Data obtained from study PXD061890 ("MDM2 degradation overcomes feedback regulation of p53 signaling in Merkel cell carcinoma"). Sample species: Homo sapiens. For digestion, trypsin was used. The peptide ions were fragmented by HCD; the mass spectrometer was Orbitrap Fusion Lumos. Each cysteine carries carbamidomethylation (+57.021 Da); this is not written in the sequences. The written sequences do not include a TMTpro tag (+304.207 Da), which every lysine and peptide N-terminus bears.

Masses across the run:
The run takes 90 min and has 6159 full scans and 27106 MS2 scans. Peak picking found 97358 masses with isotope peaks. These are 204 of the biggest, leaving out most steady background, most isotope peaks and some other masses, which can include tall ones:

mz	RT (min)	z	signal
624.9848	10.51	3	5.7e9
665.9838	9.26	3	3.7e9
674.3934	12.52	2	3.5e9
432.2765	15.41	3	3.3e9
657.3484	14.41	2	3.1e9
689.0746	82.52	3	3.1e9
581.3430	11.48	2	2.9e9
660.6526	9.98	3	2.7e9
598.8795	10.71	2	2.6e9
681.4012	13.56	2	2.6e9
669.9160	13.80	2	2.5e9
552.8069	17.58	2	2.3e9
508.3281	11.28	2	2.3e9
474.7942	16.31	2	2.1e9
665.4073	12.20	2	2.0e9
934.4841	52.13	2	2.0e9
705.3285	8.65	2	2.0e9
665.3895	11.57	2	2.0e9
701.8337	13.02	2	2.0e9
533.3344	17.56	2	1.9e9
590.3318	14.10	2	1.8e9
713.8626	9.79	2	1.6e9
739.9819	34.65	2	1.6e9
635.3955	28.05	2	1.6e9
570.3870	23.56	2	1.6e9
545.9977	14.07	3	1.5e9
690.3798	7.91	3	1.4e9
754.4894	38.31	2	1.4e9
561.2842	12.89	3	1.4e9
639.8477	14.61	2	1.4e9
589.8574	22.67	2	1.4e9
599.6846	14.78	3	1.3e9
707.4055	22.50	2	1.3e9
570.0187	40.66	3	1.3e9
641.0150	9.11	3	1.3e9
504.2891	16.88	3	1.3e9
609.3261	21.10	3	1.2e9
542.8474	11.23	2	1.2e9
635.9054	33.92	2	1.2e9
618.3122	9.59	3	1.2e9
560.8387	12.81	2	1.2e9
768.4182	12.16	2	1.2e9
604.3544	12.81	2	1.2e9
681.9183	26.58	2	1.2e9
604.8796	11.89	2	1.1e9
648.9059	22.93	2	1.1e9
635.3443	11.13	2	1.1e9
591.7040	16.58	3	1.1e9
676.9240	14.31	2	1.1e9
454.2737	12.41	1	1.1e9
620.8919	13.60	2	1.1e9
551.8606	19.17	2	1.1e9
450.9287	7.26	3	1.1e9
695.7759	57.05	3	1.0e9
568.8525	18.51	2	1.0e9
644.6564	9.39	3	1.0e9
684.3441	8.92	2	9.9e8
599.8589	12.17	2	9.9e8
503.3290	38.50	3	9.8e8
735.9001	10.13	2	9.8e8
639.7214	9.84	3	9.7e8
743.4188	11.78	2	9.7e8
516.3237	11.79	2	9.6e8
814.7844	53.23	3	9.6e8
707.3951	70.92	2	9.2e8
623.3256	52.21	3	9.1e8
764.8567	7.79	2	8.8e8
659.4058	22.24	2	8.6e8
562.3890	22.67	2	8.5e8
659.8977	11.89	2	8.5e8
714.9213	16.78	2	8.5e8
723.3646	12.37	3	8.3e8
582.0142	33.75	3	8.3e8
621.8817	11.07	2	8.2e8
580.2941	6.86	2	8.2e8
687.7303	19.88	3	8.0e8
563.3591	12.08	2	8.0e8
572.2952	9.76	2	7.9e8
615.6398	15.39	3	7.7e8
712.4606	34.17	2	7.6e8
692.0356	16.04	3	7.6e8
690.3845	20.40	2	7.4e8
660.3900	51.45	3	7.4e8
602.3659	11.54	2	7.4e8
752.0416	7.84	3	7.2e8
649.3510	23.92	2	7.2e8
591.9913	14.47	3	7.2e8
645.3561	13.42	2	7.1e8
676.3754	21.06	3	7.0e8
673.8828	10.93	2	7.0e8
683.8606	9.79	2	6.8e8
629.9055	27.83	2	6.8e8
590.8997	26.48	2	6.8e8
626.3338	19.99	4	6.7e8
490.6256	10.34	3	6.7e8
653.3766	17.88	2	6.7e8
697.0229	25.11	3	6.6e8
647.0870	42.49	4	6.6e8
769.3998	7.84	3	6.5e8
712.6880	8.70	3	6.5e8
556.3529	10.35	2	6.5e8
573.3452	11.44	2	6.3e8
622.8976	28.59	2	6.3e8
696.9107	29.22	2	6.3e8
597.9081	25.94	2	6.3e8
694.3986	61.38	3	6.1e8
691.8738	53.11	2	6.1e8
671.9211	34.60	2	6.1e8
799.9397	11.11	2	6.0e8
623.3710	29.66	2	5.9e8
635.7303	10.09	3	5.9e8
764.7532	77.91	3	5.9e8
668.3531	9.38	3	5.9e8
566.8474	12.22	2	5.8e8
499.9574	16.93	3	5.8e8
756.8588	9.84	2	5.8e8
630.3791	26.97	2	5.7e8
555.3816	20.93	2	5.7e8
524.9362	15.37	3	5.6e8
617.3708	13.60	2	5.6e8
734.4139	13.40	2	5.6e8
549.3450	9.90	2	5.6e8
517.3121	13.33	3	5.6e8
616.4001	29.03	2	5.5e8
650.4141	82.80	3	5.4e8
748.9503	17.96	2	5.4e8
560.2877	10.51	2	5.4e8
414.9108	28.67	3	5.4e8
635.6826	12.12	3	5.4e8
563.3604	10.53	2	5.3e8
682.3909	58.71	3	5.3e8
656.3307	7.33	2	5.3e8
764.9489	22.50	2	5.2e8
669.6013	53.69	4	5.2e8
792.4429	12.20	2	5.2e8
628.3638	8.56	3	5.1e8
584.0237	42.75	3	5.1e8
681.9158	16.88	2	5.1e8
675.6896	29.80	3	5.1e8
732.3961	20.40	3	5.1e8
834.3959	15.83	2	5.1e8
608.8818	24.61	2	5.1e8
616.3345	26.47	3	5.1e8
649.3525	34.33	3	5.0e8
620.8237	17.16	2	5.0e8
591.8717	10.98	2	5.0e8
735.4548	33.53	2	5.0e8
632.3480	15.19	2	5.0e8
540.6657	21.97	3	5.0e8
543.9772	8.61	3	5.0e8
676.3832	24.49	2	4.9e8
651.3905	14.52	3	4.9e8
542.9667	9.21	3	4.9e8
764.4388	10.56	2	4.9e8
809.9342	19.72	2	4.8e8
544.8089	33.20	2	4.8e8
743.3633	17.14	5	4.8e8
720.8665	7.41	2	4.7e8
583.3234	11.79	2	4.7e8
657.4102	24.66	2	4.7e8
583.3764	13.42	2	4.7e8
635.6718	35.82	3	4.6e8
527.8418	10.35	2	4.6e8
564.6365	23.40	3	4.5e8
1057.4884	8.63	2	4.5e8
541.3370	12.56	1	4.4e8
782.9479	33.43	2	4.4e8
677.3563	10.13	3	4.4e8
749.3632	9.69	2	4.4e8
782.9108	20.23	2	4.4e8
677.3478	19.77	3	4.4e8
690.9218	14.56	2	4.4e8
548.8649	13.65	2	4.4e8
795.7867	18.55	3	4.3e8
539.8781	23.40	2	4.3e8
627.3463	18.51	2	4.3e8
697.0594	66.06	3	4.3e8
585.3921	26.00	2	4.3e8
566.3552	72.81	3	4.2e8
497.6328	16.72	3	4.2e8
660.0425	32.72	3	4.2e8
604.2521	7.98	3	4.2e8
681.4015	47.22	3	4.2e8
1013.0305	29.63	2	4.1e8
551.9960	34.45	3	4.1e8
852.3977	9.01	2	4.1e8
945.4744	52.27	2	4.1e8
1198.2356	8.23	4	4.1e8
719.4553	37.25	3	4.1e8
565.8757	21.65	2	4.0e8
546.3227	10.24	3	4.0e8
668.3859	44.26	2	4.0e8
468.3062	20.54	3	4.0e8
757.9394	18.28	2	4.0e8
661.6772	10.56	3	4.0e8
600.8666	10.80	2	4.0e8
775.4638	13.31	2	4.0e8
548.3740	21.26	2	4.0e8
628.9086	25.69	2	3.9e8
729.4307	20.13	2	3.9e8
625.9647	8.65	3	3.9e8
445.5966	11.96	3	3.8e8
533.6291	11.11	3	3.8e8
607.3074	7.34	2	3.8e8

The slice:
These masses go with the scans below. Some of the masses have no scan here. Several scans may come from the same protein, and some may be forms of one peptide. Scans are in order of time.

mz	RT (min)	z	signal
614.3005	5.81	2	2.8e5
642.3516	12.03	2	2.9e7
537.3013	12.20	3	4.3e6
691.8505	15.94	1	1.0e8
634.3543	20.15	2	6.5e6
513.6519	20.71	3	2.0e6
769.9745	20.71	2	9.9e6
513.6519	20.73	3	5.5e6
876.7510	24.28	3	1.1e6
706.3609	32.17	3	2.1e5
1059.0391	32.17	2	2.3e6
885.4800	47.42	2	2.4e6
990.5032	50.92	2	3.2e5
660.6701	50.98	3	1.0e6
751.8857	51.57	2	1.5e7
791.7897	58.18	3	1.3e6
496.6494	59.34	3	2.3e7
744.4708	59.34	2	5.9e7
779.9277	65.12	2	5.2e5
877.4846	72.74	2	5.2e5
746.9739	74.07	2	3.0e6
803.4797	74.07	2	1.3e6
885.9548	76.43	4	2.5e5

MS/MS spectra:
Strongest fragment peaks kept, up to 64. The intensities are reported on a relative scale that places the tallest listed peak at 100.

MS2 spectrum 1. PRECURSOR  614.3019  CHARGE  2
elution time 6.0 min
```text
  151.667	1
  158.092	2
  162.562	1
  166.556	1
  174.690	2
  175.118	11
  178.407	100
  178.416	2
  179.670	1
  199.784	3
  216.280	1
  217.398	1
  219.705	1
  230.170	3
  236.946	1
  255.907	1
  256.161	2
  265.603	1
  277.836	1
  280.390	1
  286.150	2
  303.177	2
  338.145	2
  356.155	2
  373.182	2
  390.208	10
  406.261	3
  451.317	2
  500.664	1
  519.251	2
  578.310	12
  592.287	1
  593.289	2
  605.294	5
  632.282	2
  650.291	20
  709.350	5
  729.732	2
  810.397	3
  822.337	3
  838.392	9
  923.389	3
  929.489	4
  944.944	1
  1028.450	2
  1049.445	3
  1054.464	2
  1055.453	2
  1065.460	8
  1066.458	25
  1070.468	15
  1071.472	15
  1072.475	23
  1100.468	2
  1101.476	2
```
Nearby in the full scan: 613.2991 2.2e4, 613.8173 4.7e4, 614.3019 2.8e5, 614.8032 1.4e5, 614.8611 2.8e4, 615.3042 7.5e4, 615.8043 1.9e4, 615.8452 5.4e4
Assignments:
  175.118 y1
  303.177 y2
  390.208 y3
  519.251 y4
  650.291 y5
  822.337 y7
  406.261 b1
  578.310 b3
  709.350 b4
  838.392 b5
  158.092 y1-NH3
  286.150 y2-NH3
  373.182 y3-NH3
  632.282 y5-H2O
  810.397 a5
  605.294 prec-H2O²⁺
Peptide matches:
  TGDMESQR (99%)
Source protein: Tubulin-specific chaperone C (TBCC, Q15814)

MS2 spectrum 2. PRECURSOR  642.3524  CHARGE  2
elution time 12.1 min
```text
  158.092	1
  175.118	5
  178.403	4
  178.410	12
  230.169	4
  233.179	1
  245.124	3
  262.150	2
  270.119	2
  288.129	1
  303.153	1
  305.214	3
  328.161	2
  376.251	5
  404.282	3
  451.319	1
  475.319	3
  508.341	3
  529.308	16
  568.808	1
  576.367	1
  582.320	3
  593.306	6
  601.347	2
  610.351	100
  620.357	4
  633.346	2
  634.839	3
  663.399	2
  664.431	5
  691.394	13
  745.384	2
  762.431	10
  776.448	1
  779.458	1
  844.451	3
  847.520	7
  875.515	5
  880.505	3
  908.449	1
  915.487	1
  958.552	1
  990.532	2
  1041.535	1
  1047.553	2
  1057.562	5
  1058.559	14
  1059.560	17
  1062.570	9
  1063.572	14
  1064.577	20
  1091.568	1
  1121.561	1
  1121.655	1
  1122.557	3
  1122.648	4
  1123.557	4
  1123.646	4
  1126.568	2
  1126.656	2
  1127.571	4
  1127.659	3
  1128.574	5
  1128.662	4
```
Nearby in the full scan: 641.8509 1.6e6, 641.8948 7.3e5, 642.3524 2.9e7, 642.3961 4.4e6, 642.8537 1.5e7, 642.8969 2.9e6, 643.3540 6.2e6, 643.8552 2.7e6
Assignments:
  175.118 y1
  262.150 y2
  593.306 y5
  908.449 y8
  376.251 b1
  475.319 b2
  576.367 b3
  691.394 b4
  762.431 b5
  875.515 b6
  158.092 y1-NH3
  245.124 y2-NH3
  529.308 y5-CH4SO
  745.384 y7-CH4SO
  844.451 y8-CH4SO
  958.552 b7-CH4SO
  1091.568 b8-H2O
  663.399 a4
  847.520 a6
  610.351 prec-CH4SO²⁺
  633.346 prec-H2O²⁺
  305.214 intact tag
Peptide matches:
  AVTDAIM(ox)SR (99%)
Source protein: E3 ubiquitin-protein ligase synoviolin (SYVN1, Q86TM6)

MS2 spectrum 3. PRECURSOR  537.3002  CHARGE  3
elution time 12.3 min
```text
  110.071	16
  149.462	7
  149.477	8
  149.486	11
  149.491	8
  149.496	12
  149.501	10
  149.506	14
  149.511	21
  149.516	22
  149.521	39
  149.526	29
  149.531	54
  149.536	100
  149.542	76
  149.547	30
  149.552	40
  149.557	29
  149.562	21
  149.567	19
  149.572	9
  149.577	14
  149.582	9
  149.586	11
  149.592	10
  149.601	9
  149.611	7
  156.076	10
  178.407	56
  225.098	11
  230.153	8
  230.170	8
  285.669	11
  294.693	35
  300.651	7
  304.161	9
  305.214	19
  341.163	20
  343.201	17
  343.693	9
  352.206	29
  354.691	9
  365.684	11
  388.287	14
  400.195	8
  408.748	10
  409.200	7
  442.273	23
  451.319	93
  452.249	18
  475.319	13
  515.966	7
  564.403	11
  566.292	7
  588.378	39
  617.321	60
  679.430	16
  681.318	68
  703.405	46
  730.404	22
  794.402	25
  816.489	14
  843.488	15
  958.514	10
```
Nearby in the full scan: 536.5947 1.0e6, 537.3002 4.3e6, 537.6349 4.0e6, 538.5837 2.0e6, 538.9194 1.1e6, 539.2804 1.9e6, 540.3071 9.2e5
Assignments:
  451.319 y1
  588.378 y2
  294.693 y2²⁺
  703.405 y3
  352.206 y3²⁺
  816.489 y4
  408.748 y4²⁺
  452.249 b1
  566.292 b2
  681.318 b3
  794.402 b4
  343.693 y3-NH3²⁺
  617.321 b3-CH4SO
  730.404 b4-CH4SO
  843.488 b5-CH4SO
  958.514 b6-CH4SO
  515.966 prec-CH4SO³⁺
  110.071 immonium H
  305.214 intact tag
Peptide matches:
  M(ox)NDILN(deam)HK (99%)
Source protein: Bleomycin hydrolase (BLMH, Q13867)

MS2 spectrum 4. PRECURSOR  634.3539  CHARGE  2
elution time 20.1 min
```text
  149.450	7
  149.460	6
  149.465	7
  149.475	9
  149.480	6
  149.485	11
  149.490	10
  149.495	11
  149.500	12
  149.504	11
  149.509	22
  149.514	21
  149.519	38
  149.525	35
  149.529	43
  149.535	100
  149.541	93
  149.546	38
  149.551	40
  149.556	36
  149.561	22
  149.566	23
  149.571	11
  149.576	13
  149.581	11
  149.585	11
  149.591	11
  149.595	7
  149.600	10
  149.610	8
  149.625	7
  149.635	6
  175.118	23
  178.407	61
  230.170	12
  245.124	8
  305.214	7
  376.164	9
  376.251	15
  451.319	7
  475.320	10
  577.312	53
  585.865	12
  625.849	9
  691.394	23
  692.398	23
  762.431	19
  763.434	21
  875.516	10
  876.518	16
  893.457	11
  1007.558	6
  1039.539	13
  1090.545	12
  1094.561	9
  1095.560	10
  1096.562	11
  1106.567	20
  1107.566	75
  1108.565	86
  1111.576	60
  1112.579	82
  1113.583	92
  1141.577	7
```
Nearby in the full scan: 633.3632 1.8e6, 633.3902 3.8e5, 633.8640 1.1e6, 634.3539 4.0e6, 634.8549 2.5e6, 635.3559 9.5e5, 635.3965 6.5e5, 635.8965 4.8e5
Relative to scan 2, the neutral mass is about 16.00 Da lighter. The peaks in common include that scan's b1, b2, b4, b5, b6 and y1. Shifted by that mass: that scan's y5 to 577.312.
Assignments:
  175.118 y1
  577.312 y5
  376.251 b1
  475.320 b2
  691.394 b4
  762.431 b5
  875.516 b6
  245.124 y2-NH3
  376.164 y3-NH3
  305.214 intact tag
Peptide matches:
  AVTDAIMSR (90%)
Source protein: E3 ubiquitin-protein ligase synoviolin (SYVN1, Q86TM6)

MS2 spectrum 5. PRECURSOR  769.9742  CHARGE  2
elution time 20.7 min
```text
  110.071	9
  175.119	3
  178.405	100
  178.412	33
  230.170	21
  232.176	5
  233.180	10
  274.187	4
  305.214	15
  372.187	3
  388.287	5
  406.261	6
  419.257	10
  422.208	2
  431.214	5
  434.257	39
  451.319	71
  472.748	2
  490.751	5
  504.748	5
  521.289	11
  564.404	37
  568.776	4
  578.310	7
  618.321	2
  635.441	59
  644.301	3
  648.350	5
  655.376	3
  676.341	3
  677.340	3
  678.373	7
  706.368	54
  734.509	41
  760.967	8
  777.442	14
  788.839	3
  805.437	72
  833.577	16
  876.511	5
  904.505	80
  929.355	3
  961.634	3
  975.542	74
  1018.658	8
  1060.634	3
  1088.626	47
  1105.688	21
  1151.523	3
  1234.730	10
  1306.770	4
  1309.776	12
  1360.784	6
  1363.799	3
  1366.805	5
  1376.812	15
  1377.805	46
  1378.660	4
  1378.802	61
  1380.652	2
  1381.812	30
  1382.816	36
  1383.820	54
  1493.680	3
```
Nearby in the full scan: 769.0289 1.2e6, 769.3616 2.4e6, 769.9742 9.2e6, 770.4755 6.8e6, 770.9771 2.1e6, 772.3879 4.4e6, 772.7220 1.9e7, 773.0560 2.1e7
Assignments:
  451.319 y1
  564.404 y2
  635.441 y3
  734.509 y4
  833.577 y5
  961.634 y6
  1018.658 y7
  1105.688 y8
  434.257 b1
  521.289 b2
  578.310 b3
  706.368 b4
  805.437 b5
  904.505 b6
  975.542 b7
  1088.626 b8
  406.261 a1
  678.373 a4
  777.442 a5
  876.511 a6
  1060.634 a8
  760.967 prec-H2O²⁺
  372.187 int SGQV
  305.214 intact tag
Peptide matches:
  ESGQVVAIK (99%)
Source protein: Serine/threonine-protein kinase 3 (STK3, Q13188)

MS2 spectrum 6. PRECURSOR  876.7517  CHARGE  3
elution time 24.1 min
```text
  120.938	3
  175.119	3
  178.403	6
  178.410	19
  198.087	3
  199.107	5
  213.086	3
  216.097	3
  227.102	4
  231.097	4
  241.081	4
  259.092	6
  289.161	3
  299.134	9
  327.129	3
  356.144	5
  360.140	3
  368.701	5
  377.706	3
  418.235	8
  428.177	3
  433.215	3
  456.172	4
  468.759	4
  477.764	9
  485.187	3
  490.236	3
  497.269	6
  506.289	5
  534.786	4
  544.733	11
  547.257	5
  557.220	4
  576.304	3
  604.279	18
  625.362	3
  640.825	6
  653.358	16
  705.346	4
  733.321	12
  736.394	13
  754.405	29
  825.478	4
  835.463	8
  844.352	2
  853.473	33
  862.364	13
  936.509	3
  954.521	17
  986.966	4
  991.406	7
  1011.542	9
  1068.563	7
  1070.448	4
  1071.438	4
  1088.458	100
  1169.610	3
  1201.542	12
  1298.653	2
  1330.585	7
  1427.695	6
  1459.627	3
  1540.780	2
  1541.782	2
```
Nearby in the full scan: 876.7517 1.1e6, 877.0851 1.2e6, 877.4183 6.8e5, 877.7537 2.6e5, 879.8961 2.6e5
Assignments:
  175.119 y1
  289.161 y3
  433.215 y5
  490.236 y6
  547.257 y7
  604.279 y8
  733.321 y9
  862.364 y10
  991.406 y11
  1088.458 y12
  544.733 y12²⁺
  1201.542 y13
  1330.585 y14
  1459.627 y15
  506.289 b3
  653.358 b4
  754.405 b5
  853.473 b6
  954.521 b7
  1011.542 b8
  1068.563 b9
  1169.610 b10
  1298.653 b11
  1427.695 b12
  1540.780 b13
  844.352 y10-H2O
  1070.448 y12-H2O
  1071.438 y12-NH3
  736.394 b5-H2O
  835.463 b6-H2O
  936.509 b7-H2O
  625.362 a4
  825.478 a6
  198.087 int TGG-H2O
  199.107 int PE-CO
  213.086 int TE-H2O
  216.097 int TGG
  227.102 int PE
  231.097 int TE
  241.081 int EE-H2O
  259.092 int EE
  356.144 int PEE
  360.140 int TEE
  485.187 int PEEE
  1541.782 b13 13C
Peptide matches:
  GSGFTVTGGTEELPEEEGGGGSGGR (99%)
Source protein: Mediator of RNA polymerase II transcription subunit 12 (MED12, Q93074)

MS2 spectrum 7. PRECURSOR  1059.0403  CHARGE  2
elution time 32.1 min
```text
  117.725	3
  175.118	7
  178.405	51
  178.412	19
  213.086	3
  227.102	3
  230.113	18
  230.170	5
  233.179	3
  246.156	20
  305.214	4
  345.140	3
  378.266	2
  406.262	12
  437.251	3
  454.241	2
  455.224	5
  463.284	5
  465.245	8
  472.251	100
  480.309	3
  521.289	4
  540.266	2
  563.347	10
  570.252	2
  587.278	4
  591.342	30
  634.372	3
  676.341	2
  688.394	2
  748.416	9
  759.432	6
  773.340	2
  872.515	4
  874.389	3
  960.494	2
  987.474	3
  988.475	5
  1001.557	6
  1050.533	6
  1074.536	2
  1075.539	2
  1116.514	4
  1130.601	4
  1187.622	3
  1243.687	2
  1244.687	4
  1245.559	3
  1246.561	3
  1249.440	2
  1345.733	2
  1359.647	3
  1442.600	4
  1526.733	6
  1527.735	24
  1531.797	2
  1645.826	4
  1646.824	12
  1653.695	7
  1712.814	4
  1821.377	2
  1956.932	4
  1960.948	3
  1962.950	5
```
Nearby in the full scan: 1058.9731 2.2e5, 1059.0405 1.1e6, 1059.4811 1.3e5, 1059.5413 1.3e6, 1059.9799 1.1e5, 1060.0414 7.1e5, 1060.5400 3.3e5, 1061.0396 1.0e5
Assignments:
  175.118 y1
  246.156 y2
  472.251 y4
  587.278 y5
  773.340 y7
  874.389 y8
  987.474 y9
  1116.514 y10
  1245.559 y11
  1526.733 y14
  406.262 b1
  463.284 b2
  591.342 b3
  688.394 b4
  759.432 b5
  872.515 b6
  1001.557 b7
  1130.601 b8
  1243.687 b9
  1645.826 b13
  454.241 y4-H2O
  455.224 y4-NH3
  570.252 y5-NH3
  378.266 a1
  563.347 a3
  1050.533 prec-NH3²⁺
  213.086 int DP
  227.102 int PE
  540.266 int PALEE
  305.214 intact tag
  1246.561 y11 13C
Peptide matches:
  TGQPALEELTGEDPEAR (99%)
Source protein: Neuron navigator 2 (NAV2, Q8IVL1)

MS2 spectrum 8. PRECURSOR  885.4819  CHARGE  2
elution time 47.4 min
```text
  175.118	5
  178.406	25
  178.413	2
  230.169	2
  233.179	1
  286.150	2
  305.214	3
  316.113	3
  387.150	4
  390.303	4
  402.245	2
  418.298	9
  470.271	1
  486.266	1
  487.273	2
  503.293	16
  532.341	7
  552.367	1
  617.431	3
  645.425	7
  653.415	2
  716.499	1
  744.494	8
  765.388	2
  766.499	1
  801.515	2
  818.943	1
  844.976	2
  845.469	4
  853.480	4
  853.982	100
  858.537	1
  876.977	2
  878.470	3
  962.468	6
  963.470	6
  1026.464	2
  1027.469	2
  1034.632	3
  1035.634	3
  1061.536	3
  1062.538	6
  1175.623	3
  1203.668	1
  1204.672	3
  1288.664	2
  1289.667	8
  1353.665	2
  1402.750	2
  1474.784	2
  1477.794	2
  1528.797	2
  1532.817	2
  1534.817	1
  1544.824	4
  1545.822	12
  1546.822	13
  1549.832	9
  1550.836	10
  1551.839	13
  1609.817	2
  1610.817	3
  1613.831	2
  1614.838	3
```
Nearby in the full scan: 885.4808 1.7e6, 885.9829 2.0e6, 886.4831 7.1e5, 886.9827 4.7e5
Assignments:
  175.118 y1
  402.245 y3
  503.293 y4
  765.388 y6
  1026.464 y9
  418.298 b1
  532.341 b2
  645.425 b3
  744.494 b4
  801.515 b5
  858.537 b6
  286.150 y2-NH3
  486.266 y4-NH3
  962.468 y9-CH4SO
  1061.536 y10-CH4SO
  1288.664 y12-CH4SO
  1203.668 b9-CH4SO
  390.303 a1
  617.431 a3
  716.499 a4
  853.480 prec-CH4SO²⁺
  305.214 intact tag
  963.470 y9-CH4SO 13C
Peptide matches:
  LNLVGGM(ox)FDTVQR (99%)
Source protein: Mediator of RNA polymerase II transcription subunit 12 (MED12, Q93074) (or a close relative)

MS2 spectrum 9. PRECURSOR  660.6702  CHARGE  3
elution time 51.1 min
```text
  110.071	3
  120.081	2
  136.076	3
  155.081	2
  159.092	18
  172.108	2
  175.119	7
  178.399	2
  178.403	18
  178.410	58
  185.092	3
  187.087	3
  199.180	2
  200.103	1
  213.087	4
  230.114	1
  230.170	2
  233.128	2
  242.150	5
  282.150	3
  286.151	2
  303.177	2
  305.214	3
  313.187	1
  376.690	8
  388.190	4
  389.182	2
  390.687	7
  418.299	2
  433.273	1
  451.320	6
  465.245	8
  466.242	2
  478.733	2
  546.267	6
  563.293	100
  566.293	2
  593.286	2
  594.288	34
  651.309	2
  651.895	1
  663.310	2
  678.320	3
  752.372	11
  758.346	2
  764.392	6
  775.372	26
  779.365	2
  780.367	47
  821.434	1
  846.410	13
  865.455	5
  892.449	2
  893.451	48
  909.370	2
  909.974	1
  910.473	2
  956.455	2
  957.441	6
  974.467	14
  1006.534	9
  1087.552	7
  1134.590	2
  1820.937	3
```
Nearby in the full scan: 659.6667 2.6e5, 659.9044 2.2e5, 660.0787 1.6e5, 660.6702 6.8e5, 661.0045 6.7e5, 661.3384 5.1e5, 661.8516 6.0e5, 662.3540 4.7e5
Assignments:
  175.119 y1
  303.177 y2
  466.242 y3
  563.293 y4
  282.150 y4²⁺
  678.320 y5
  775.372 y6
  388.190 y6²⁺
  846.410 y7
  974.467 y8
  1087.552 y9
  465.245 b1
  594.288 b2
  780.367 b3
  893.451 b4
  1006.534 b5
  1134.590 b6
  286.151 y2-NH3
  546.267 y4-NH3
  758.346 y6-NH3
  956.455 y8-H2O
  957.441 y8-NH3
  478.733 y8-H2O²⁺
  566.293 a2
  752.372 a3
  865.455 a4
  172.108 int QA-CO
  185.092 int PD-CO
  200.103 int QA
  213.087 int PD
  242.150 int IQ
  313.187 int IQA
  389.182 int PYQ
  136.076 immonium Y
  159.092 immonium W
  305.214 intact tag
Peptide matches:
  CEWLIQAPDPYQR (99%)
Source protein: Neuropilin-1 (NRP1, O14786)

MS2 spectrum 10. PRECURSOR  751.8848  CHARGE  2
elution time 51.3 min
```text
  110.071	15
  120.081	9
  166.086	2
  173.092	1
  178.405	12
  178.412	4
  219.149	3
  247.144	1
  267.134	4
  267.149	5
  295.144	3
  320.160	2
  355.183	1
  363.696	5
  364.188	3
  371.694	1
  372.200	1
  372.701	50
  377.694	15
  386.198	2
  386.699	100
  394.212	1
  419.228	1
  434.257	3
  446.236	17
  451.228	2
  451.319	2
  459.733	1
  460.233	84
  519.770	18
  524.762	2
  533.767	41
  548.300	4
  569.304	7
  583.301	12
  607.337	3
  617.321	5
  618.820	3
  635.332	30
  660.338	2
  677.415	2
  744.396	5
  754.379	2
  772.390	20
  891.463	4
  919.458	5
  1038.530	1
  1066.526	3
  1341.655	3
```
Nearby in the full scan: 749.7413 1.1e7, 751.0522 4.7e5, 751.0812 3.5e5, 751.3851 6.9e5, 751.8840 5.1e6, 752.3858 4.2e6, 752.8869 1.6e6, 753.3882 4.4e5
Assignments:
  166.086 y1
  267.134 y2
  434.257 b1
  548.300 b2
  635.332 b3
  772.390 b4
  919.458 b5
  460.233 b5²⁺
  1066.526 b6
  533.767 b6²⁺
  583.301 b7²⁺
  618.820 b8²⁺
  320.160 y3-H2O
  419.228 y4-H2O
  617.321 b3-H2O
  754.379 b4-H2O
  451.228 b5-H2O²⁺
  524.762 b6-H2O²⁺
  660.338 b9-H2O²⁺
  607.337 a3
  744.396 a4
  891.463 a5
  1038.530 a6
  173.092 int AT
  219.149 int FV-CO
  247.144 int FV
  267.149 int FF-CO
  295.144 int FF
  394.212 int FFV
  110.071 immonium H
  120.081 immonium F
Peptide matches:
  ENSHFFVATF (99%)
Source protein: Tubulin-specific chaperone C (TBCC, Q15814)

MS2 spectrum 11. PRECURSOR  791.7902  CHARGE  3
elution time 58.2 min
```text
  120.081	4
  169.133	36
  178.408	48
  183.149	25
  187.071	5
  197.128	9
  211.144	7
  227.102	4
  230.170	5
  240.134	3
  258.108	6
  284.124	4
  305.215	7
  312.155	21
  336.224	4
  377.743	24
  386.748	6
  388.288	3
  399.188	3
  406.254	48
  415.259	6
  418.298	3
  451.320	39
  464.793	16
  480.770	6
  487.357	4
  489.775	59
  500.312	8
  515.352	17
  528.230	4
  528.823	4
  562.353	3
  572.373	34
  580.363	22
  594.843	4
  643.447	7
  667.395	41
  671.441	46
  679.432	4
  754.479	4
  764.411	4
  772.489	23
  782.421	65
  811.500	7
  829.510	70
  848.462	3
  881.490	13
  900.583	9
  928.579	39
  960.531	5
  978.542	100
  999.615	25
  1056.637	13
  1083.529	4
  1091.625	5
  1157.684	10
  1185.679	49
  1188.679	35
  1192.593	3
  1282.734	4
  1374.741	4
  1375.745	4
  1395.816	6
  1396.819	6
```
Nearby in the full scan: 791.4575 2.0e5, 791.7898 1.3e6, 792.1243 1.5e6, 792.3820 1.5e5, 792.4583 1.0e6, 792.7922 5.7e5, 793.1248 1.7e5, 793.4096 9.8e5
Assignments:
  451.320 y1
  580.363 y2
  667.395 y3
  782.421 y4
  881.490 y5
  978.542 y6
  489.775 y6²⁺
  1091.625 y7
  1188.679 y8
  594.843 y8²⁺
  1374.741 y10
  515.352 b2
  572.373 b3
  671.441 b4
  772.489 b5
  829.510 b6
  928.579 b7
  999.615 b8
  1056.637 b9
  1185.679 b10
  1282.734 b11
  1395.816 b12
  562.353 y2-H2O
  764.411 y4-H2O
  960.531 y6-H2O
  480.770 y6-H2O²⁺
  754.479 b5-H2O
  811.500 b6-H2O
  487.357 a2
  643.447 a4
  900.583 a7
  1157.684 a10
  169.133 int PV-CO
  183.149 int PL-CO
  187.071 int GE
  197.128 int PV
  211.144 int PL
  227.102 int EP
  258.108 int AGE
  284.124 int GEP
  312.155 int PVD
  399.188 int PVDS
  528.230 int PVDSE
  305.215 intact tag
  1375.745 y10 13C
  1396.819 b12 13C
Peptide matches:
  PLGVTGVAGEPLPVDSEK (99%)
Source protein: DNA polymerase beta (POLB, P06746)

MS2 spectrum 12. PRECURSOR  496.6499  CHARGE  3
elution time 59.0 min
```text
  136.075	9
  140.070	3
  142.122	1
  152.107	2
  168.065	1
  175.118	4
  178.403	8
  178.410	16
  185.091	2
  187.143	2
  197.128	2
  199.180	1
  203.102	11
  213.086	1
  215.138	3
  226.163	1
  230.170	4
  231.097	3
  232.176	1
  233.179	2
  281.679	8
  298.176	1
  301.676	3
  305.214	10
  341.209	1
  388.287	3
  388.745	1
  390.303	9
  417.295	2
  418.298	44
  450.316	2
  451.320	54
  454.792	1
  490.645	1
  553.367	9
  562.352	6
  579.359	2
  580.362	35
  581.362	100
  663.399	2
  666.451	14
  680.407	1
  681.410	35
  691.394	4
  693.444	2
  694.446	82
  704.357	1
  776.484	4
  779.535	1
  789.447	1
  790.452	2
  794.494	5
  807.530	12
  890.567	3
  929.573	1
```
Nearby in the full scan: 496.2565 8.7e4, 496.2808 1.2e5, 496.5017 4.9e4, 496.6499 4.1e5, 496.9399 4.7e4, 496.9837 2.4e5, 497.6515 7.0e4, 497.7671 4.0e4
Assignments:
  451.320 y1
  226.163 y1²⁺
  580.362 y2
  681.410 y3
  341.209 y3²⁺
  794.494 y4
  418.298 b1
  581.362 b2
  694.446 b3
  807.530 b4
  562.352 y2-H2O
  281.679 y2-H2O²⁺
  663.399 y3-H2O
  776.484 y4-H2O
  388.745 y4-H2O²⁺
  890.567 b5-H2O
  390.303 a1
  553.367 a2
  666.451 a3
  779.535 a4
  490.645 prec-H2O³⁺
  187.143 int LT-CO
  197.128 int LT-H2O
  203.102 int TE-CO
  213.086 int TE-H2O
  215.138 int LT
  231.097 int TE
  136.075 immonium Y
  305.214 intact tag
Peptide matches:
  LYLLTEK (99%)
Source protein: Thiopurine S-methyltransferase (TPMT, P51580)

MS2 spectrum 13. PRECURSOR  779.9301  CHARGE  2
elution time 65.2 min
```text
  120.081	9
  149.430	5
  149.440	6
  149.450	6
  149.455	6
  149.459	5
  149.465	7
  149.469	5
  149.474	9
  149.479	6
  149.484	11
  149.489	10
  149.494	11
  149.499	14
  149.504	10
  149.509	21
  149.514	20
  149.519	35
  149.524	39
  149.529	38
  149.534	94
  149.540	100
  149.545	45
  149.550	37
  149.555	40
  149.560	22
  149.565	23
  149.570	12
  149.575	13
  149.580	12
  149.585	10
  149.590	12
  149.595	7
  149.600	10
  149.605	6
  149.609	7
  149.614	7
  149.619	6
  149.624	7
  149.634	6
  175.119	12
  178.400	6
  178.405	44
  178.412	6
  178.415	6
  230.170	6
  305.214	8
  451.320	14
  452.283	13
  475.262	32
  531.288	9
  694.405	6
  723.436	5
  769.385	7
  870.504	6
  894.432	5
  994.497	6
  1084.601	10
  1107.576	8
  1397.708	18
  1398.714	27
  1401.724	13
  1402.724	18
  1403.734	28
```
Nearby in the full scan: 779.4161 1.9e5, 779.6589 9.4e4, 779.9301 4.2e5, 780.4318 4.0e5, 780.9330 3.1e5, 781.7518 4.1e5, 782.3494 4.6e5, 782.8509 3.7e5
Assignments:
  175.119 y1
  475.262 y4
  994.497 y9
  1107.576 y10
  452.283 b1
  723.436 b4
  870.504 b5
  1084.601 b7
  120.081 immonium F
  305.214 intact tag
Peptide matches:
  FLSAFVDTAQR (80%)
  another sequence or form (20%)
Source protein: Bleomycin hydrolase (BLMH, Q13867), if the peptide is right

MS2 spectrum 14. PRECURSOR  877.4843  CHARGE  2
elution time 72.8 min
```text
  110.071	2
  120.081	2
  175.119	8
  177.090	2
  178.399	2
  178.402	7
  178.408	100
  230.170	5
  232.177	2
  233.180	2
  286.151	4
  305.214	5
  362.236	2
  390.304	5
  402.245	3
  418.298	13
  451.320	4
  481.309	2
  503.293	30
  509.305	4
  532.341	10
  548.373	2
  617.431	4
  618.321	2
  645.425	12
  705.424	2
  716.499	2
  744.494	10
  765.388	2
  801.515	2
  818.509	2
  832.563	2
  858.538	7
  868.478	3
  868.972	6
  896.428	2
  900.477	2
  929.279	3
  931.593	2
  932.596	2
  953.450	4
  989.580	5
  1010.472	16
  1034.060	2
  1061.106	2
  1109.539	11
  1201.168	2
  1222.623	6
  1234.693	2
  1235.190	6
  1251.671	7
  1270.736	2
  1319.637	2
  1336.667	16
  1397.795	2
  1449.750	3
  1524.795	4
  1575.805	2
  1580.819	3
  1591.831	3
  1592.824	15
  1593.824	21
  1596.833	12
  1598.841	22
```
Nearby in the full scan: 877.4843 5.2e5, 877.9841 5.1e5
Relative to scan 8, the neutral mass is about 16.00 Da lighter. Shared peaks include scan 8's b3, b4, b5, b6, y1, y3, y4 and y6. Shifted by that mass: scan 8's y9 to 1010.472.
Assignments:
  175.119 y1
  402.245 y3
  503.293 y4
  618.321 y5
  765.388 y6
  896.428 y7
  953.450 y8
  1010.472 y9
  1109.539 y10
  1222.623 y11
  1336.667 y12
  418.298 b1
  532.341 b2
  645.425 b3
  744.494 b4
  801.515 b5
  858.538 b6
  989.580 b7
  1251.671 b9
  286.151 y2-NH3
  1319.637 y12-NH3
  390.304 a1
  617.431 a3
  716.499 a4
  868.478 prec-H2O²⁺
  868.972 prec-NH3²⁺
  120.081 immonium F
  305.214 intact tag
Peptide matches:
  LNLVGGMFDTVQR (99%)
Source protein: Mediator of RNA polymerase II transcription subunit 12 (MED12, Q93074) (or a close relative)

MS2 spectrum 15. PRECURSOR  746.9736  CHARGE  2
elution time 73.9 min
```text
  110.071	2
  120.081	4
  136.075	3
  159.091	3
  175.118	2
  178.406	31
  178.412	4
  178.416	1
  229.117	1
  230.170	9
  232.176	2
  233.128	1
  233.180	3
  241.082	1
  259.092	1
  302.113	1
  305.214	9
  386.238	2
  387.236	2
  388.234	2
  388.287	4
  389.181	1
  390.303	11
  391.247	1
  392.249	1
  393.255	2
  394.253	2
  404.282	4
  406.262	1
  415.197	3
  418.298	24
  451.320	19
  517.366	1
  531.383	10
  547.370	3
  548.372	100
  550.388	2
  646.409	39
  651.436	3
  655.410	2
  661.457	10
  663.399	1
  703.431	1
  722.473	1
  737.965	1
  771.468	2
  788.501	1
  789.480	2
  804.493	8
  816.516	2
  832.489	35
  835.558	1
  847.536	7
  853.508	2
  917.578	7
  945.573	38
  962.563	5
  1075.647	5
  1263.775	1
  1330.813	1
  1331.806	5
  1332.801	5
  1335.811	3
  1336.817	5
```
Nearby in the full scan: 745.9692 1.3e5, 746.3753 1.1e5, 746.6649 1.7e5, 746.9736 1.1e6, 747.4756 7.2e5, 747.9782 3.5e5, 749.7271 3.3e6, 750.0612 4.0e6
Assignments:
  451.320 y1
  548.372 y2
  661.457 y3
  847.536 y4
  962.563 y5
  1075.647 y6
  418.298 b1
  531.383 b2
  646.409 b3
  832.489 b4
  945.573 b5
  390.303 a1
  804.493 a4
  917.578 a5
  737.965 prec-H2O²⁺
  229.117 int ID
  302.113 int DW
  415.197 int IDW
  159.091 immonium W
  305.214 intact tag
Peptide matches:
  IIDWIPK (99%)
Source protein: Neuron navigator 2 (NAV2, Q8IVL1) (or a close relative)
Likely also present: VLNGTVEEEDPYQGTIVLATVK, 4+, precursor 746.67. Ions: b2 517.366, y2 550.388, y3 651.436, y4 722.473, b5 789.480, y5 835.558

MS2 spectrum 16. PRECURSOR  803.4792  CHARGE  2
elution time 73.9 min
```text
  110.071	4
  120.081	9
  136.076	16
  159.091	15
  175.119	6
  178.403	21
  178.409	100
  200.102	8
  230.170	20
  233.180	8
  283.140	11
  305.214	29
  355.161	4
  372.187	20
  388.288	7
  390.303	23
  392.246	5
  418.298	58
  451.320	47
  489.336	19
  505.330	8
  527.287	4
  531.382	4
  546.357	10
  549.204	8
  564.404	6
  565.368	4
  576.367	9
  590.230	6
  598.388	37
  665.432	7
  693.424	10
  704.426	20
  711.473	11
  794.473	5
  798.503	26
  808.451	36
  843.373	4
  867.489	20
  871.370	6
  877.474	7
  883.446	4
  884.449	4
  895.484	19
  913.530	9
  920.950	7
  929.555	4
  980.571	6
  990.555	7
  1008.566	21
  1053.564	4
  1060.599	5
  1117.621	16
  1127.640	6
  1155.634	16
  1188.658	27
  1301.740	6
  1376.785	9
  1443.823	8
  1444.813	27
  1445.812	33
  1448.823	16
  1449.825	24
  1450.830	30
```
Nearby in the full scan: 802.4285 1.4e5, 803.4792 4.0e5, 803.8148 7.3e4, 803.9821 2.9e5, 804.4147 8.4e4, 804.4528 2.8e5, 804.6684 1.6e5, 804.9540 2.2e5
Assignments:
  451.320 y1
  598.388 y2
  711.473 y3
  798.503 y4
  913.530 y5
  1060.599 y6
  1117.621 y7
  1188.658 y8
  418.298 b1
  489.336 b2
  546.357 b3
  693.424 b4
  808.451 b5
  895.484 b6
  1008.566 b7
  1155.634 b8
  877.474 b6-H2O
  990.555 b7-H2O
  390.303 a1
  665.432 a4
  867.489 a6
  980.571 a7
  1127.640 a8
  794.473 prec-H2O²⁺
  120.081 immonium F
  305.214 intact tag
Peptide matches:
  IAGFDSIFK (99%)
Source protein: Mediator of RNA polymerase II transcription subunit 12 (MED12, Q93074)

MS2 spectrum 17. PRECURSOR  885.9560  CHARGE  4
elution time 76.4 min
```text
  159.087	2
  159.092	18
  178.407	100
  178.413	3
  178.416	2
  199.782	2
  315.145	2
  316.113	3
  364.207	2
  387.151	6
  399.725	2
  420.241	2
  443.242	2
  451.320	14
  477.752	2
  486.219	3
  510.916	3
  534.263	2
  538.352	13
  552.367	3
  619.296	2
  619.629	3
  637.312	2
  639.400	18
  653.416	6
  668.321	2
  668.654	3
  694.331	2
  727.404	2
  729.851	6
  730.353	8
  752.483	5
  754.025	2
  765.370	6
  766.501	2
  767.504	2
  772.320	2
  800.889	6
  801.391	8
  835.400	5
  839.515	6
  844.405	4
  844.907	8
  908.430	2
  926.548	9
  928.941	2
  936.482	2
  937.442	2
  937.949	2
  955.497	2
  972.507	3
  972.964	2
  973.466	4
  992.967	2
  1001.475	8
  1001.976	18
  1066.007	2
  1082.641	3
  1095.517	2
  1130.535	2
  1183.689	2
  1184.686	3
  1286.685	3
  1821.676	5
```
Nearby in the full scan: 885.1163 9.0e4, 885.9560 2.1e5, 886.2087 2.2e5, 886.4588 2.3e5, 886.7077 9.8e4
Assignments:
  451.320 y1
  538.352 y2
  639.400 y3
  752.483 y4
  839.515 y5
  926.548 y6
  1082.641 y8
  1183.689 y9
  420.241 b1
  727.404 b4
  364.207 b4²⁺
  399.725 b5²⁺
  443.242 b6²⁺
  972.507 b7
  637.312 b10²⁺
  694.331 b12²⁺
  729.851 b13²⁺
  765.370 b14²⁺
  800.889 b15²⁺
  844.405 b16²⁺
  937.442 b17²⁺
  972.964 b18²⁺
  1001.475 b19²⁺
  477.752 b7-H2O²⁺
  835.400 b16-H2O²⁺
  315.145 int WAG
  159.092 immonium W
  730.353 b13²⁺ 13C
  801.391 b15²⁺ 13C
  844.907 b16²⁺ 13C
  937.949 b17²⁺ 13C
  973.466 b18²⁺ 13C
  1001.976 b19²⁺ 13C
Peptide matches:
  DVHAASSPGM(ox)GGAAASWAGWAVTGVSSLTSK (99%)
Source protein: N-terminal kinase-like protein (SCYL1, Q96KG9)

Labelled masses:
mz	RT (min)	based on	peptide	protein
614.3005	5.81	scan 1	TGDMESQR	TBCC
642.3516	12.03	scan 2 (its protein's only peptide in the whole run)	AVTDAIM(ox)SR	SYVN1 (rests on one peptide)
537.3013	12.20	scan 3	M(ox)NDILN(deam)HK	BLMH
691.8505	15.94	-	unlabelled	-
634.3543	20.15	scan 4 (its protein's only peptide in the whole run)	AVTDAIMSR	SYVN1 (rests on one peptide)
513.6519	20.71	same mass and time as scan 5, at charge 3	ESGQVVAIK	STK3
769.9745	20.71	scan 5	ESGQVVAIK	STK3
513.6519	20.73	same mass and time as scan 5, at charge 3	ESGQVVAIK	STK3
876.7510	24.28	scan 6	GSGFTVTGGTEELPEEEGGGGSGGR	MED12
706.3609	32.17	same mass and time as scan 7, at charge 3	TGQPALEELTGEDPEAR	NAV2
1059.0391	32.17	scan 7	TGQPALEELTGEDPEAR	NAV2
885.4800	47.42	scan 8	LNLVGGM(ox)FDTVQR	MED12 (or a close relative)
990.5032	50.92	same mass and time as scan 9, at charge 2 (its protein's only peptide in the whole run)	CEWLIQAPDPYQR	NRP1 (rests on one peptide)
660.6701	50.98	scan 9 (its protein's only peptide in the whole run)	CEWLIQAPDPYQR	NRP1 (rests on one peptide)
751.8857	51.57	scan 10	ENSHFFVATF	TBCC
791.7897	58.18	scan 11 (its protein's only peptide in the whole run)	PLGVTGVAGEPLPVDSEK	POLB (rests on one peptide)
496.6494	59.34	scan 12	LYLLTEK	TPMT
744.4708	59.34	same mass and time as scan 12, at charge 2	LYLLTEK	TPMT
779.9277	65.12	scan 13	FLSAFVDTAQR (uncertain)	BLMH, if the peptide is right
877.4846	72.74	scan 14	LNLVGGMFDTVQR	MED12 (or a close relative)
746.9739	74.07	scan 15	IIDWIPK	NAV2 (or a close relative)
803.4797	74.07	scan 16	IAGFDSIFK	MED12
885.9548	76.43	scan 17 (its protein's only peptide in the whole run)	DVHAASSPGM(ox)GGAAASWAGWAVTGVSSLTSK	SCYL1 (rests on one peptide)

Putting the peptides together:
- Scans 1 and 10: 2 peptides of Tubulin-specific chaperone C (TBCC, Q15814). These scans cover residues 13-20 and 55-64 of its 346 residues.
- Scans 6, 8, 14 and 16: 3 peptides of Mediator of RNA polymerase II transcription subunit 12 (MED12, Q93074). These scans cover residues 1237-1261, 1537-1549 and 1665-1673 of its 2177 residues. 1 of the peptides could also come from a close relative.
- Scans 7 and 15: 2 peptides of Neuron navigator 2 (NAV2, Q8IVL1). These scans cover residues 729-745 and 2314-2320 of its 2488 residues. 1 of the peptides could also come from a close relative.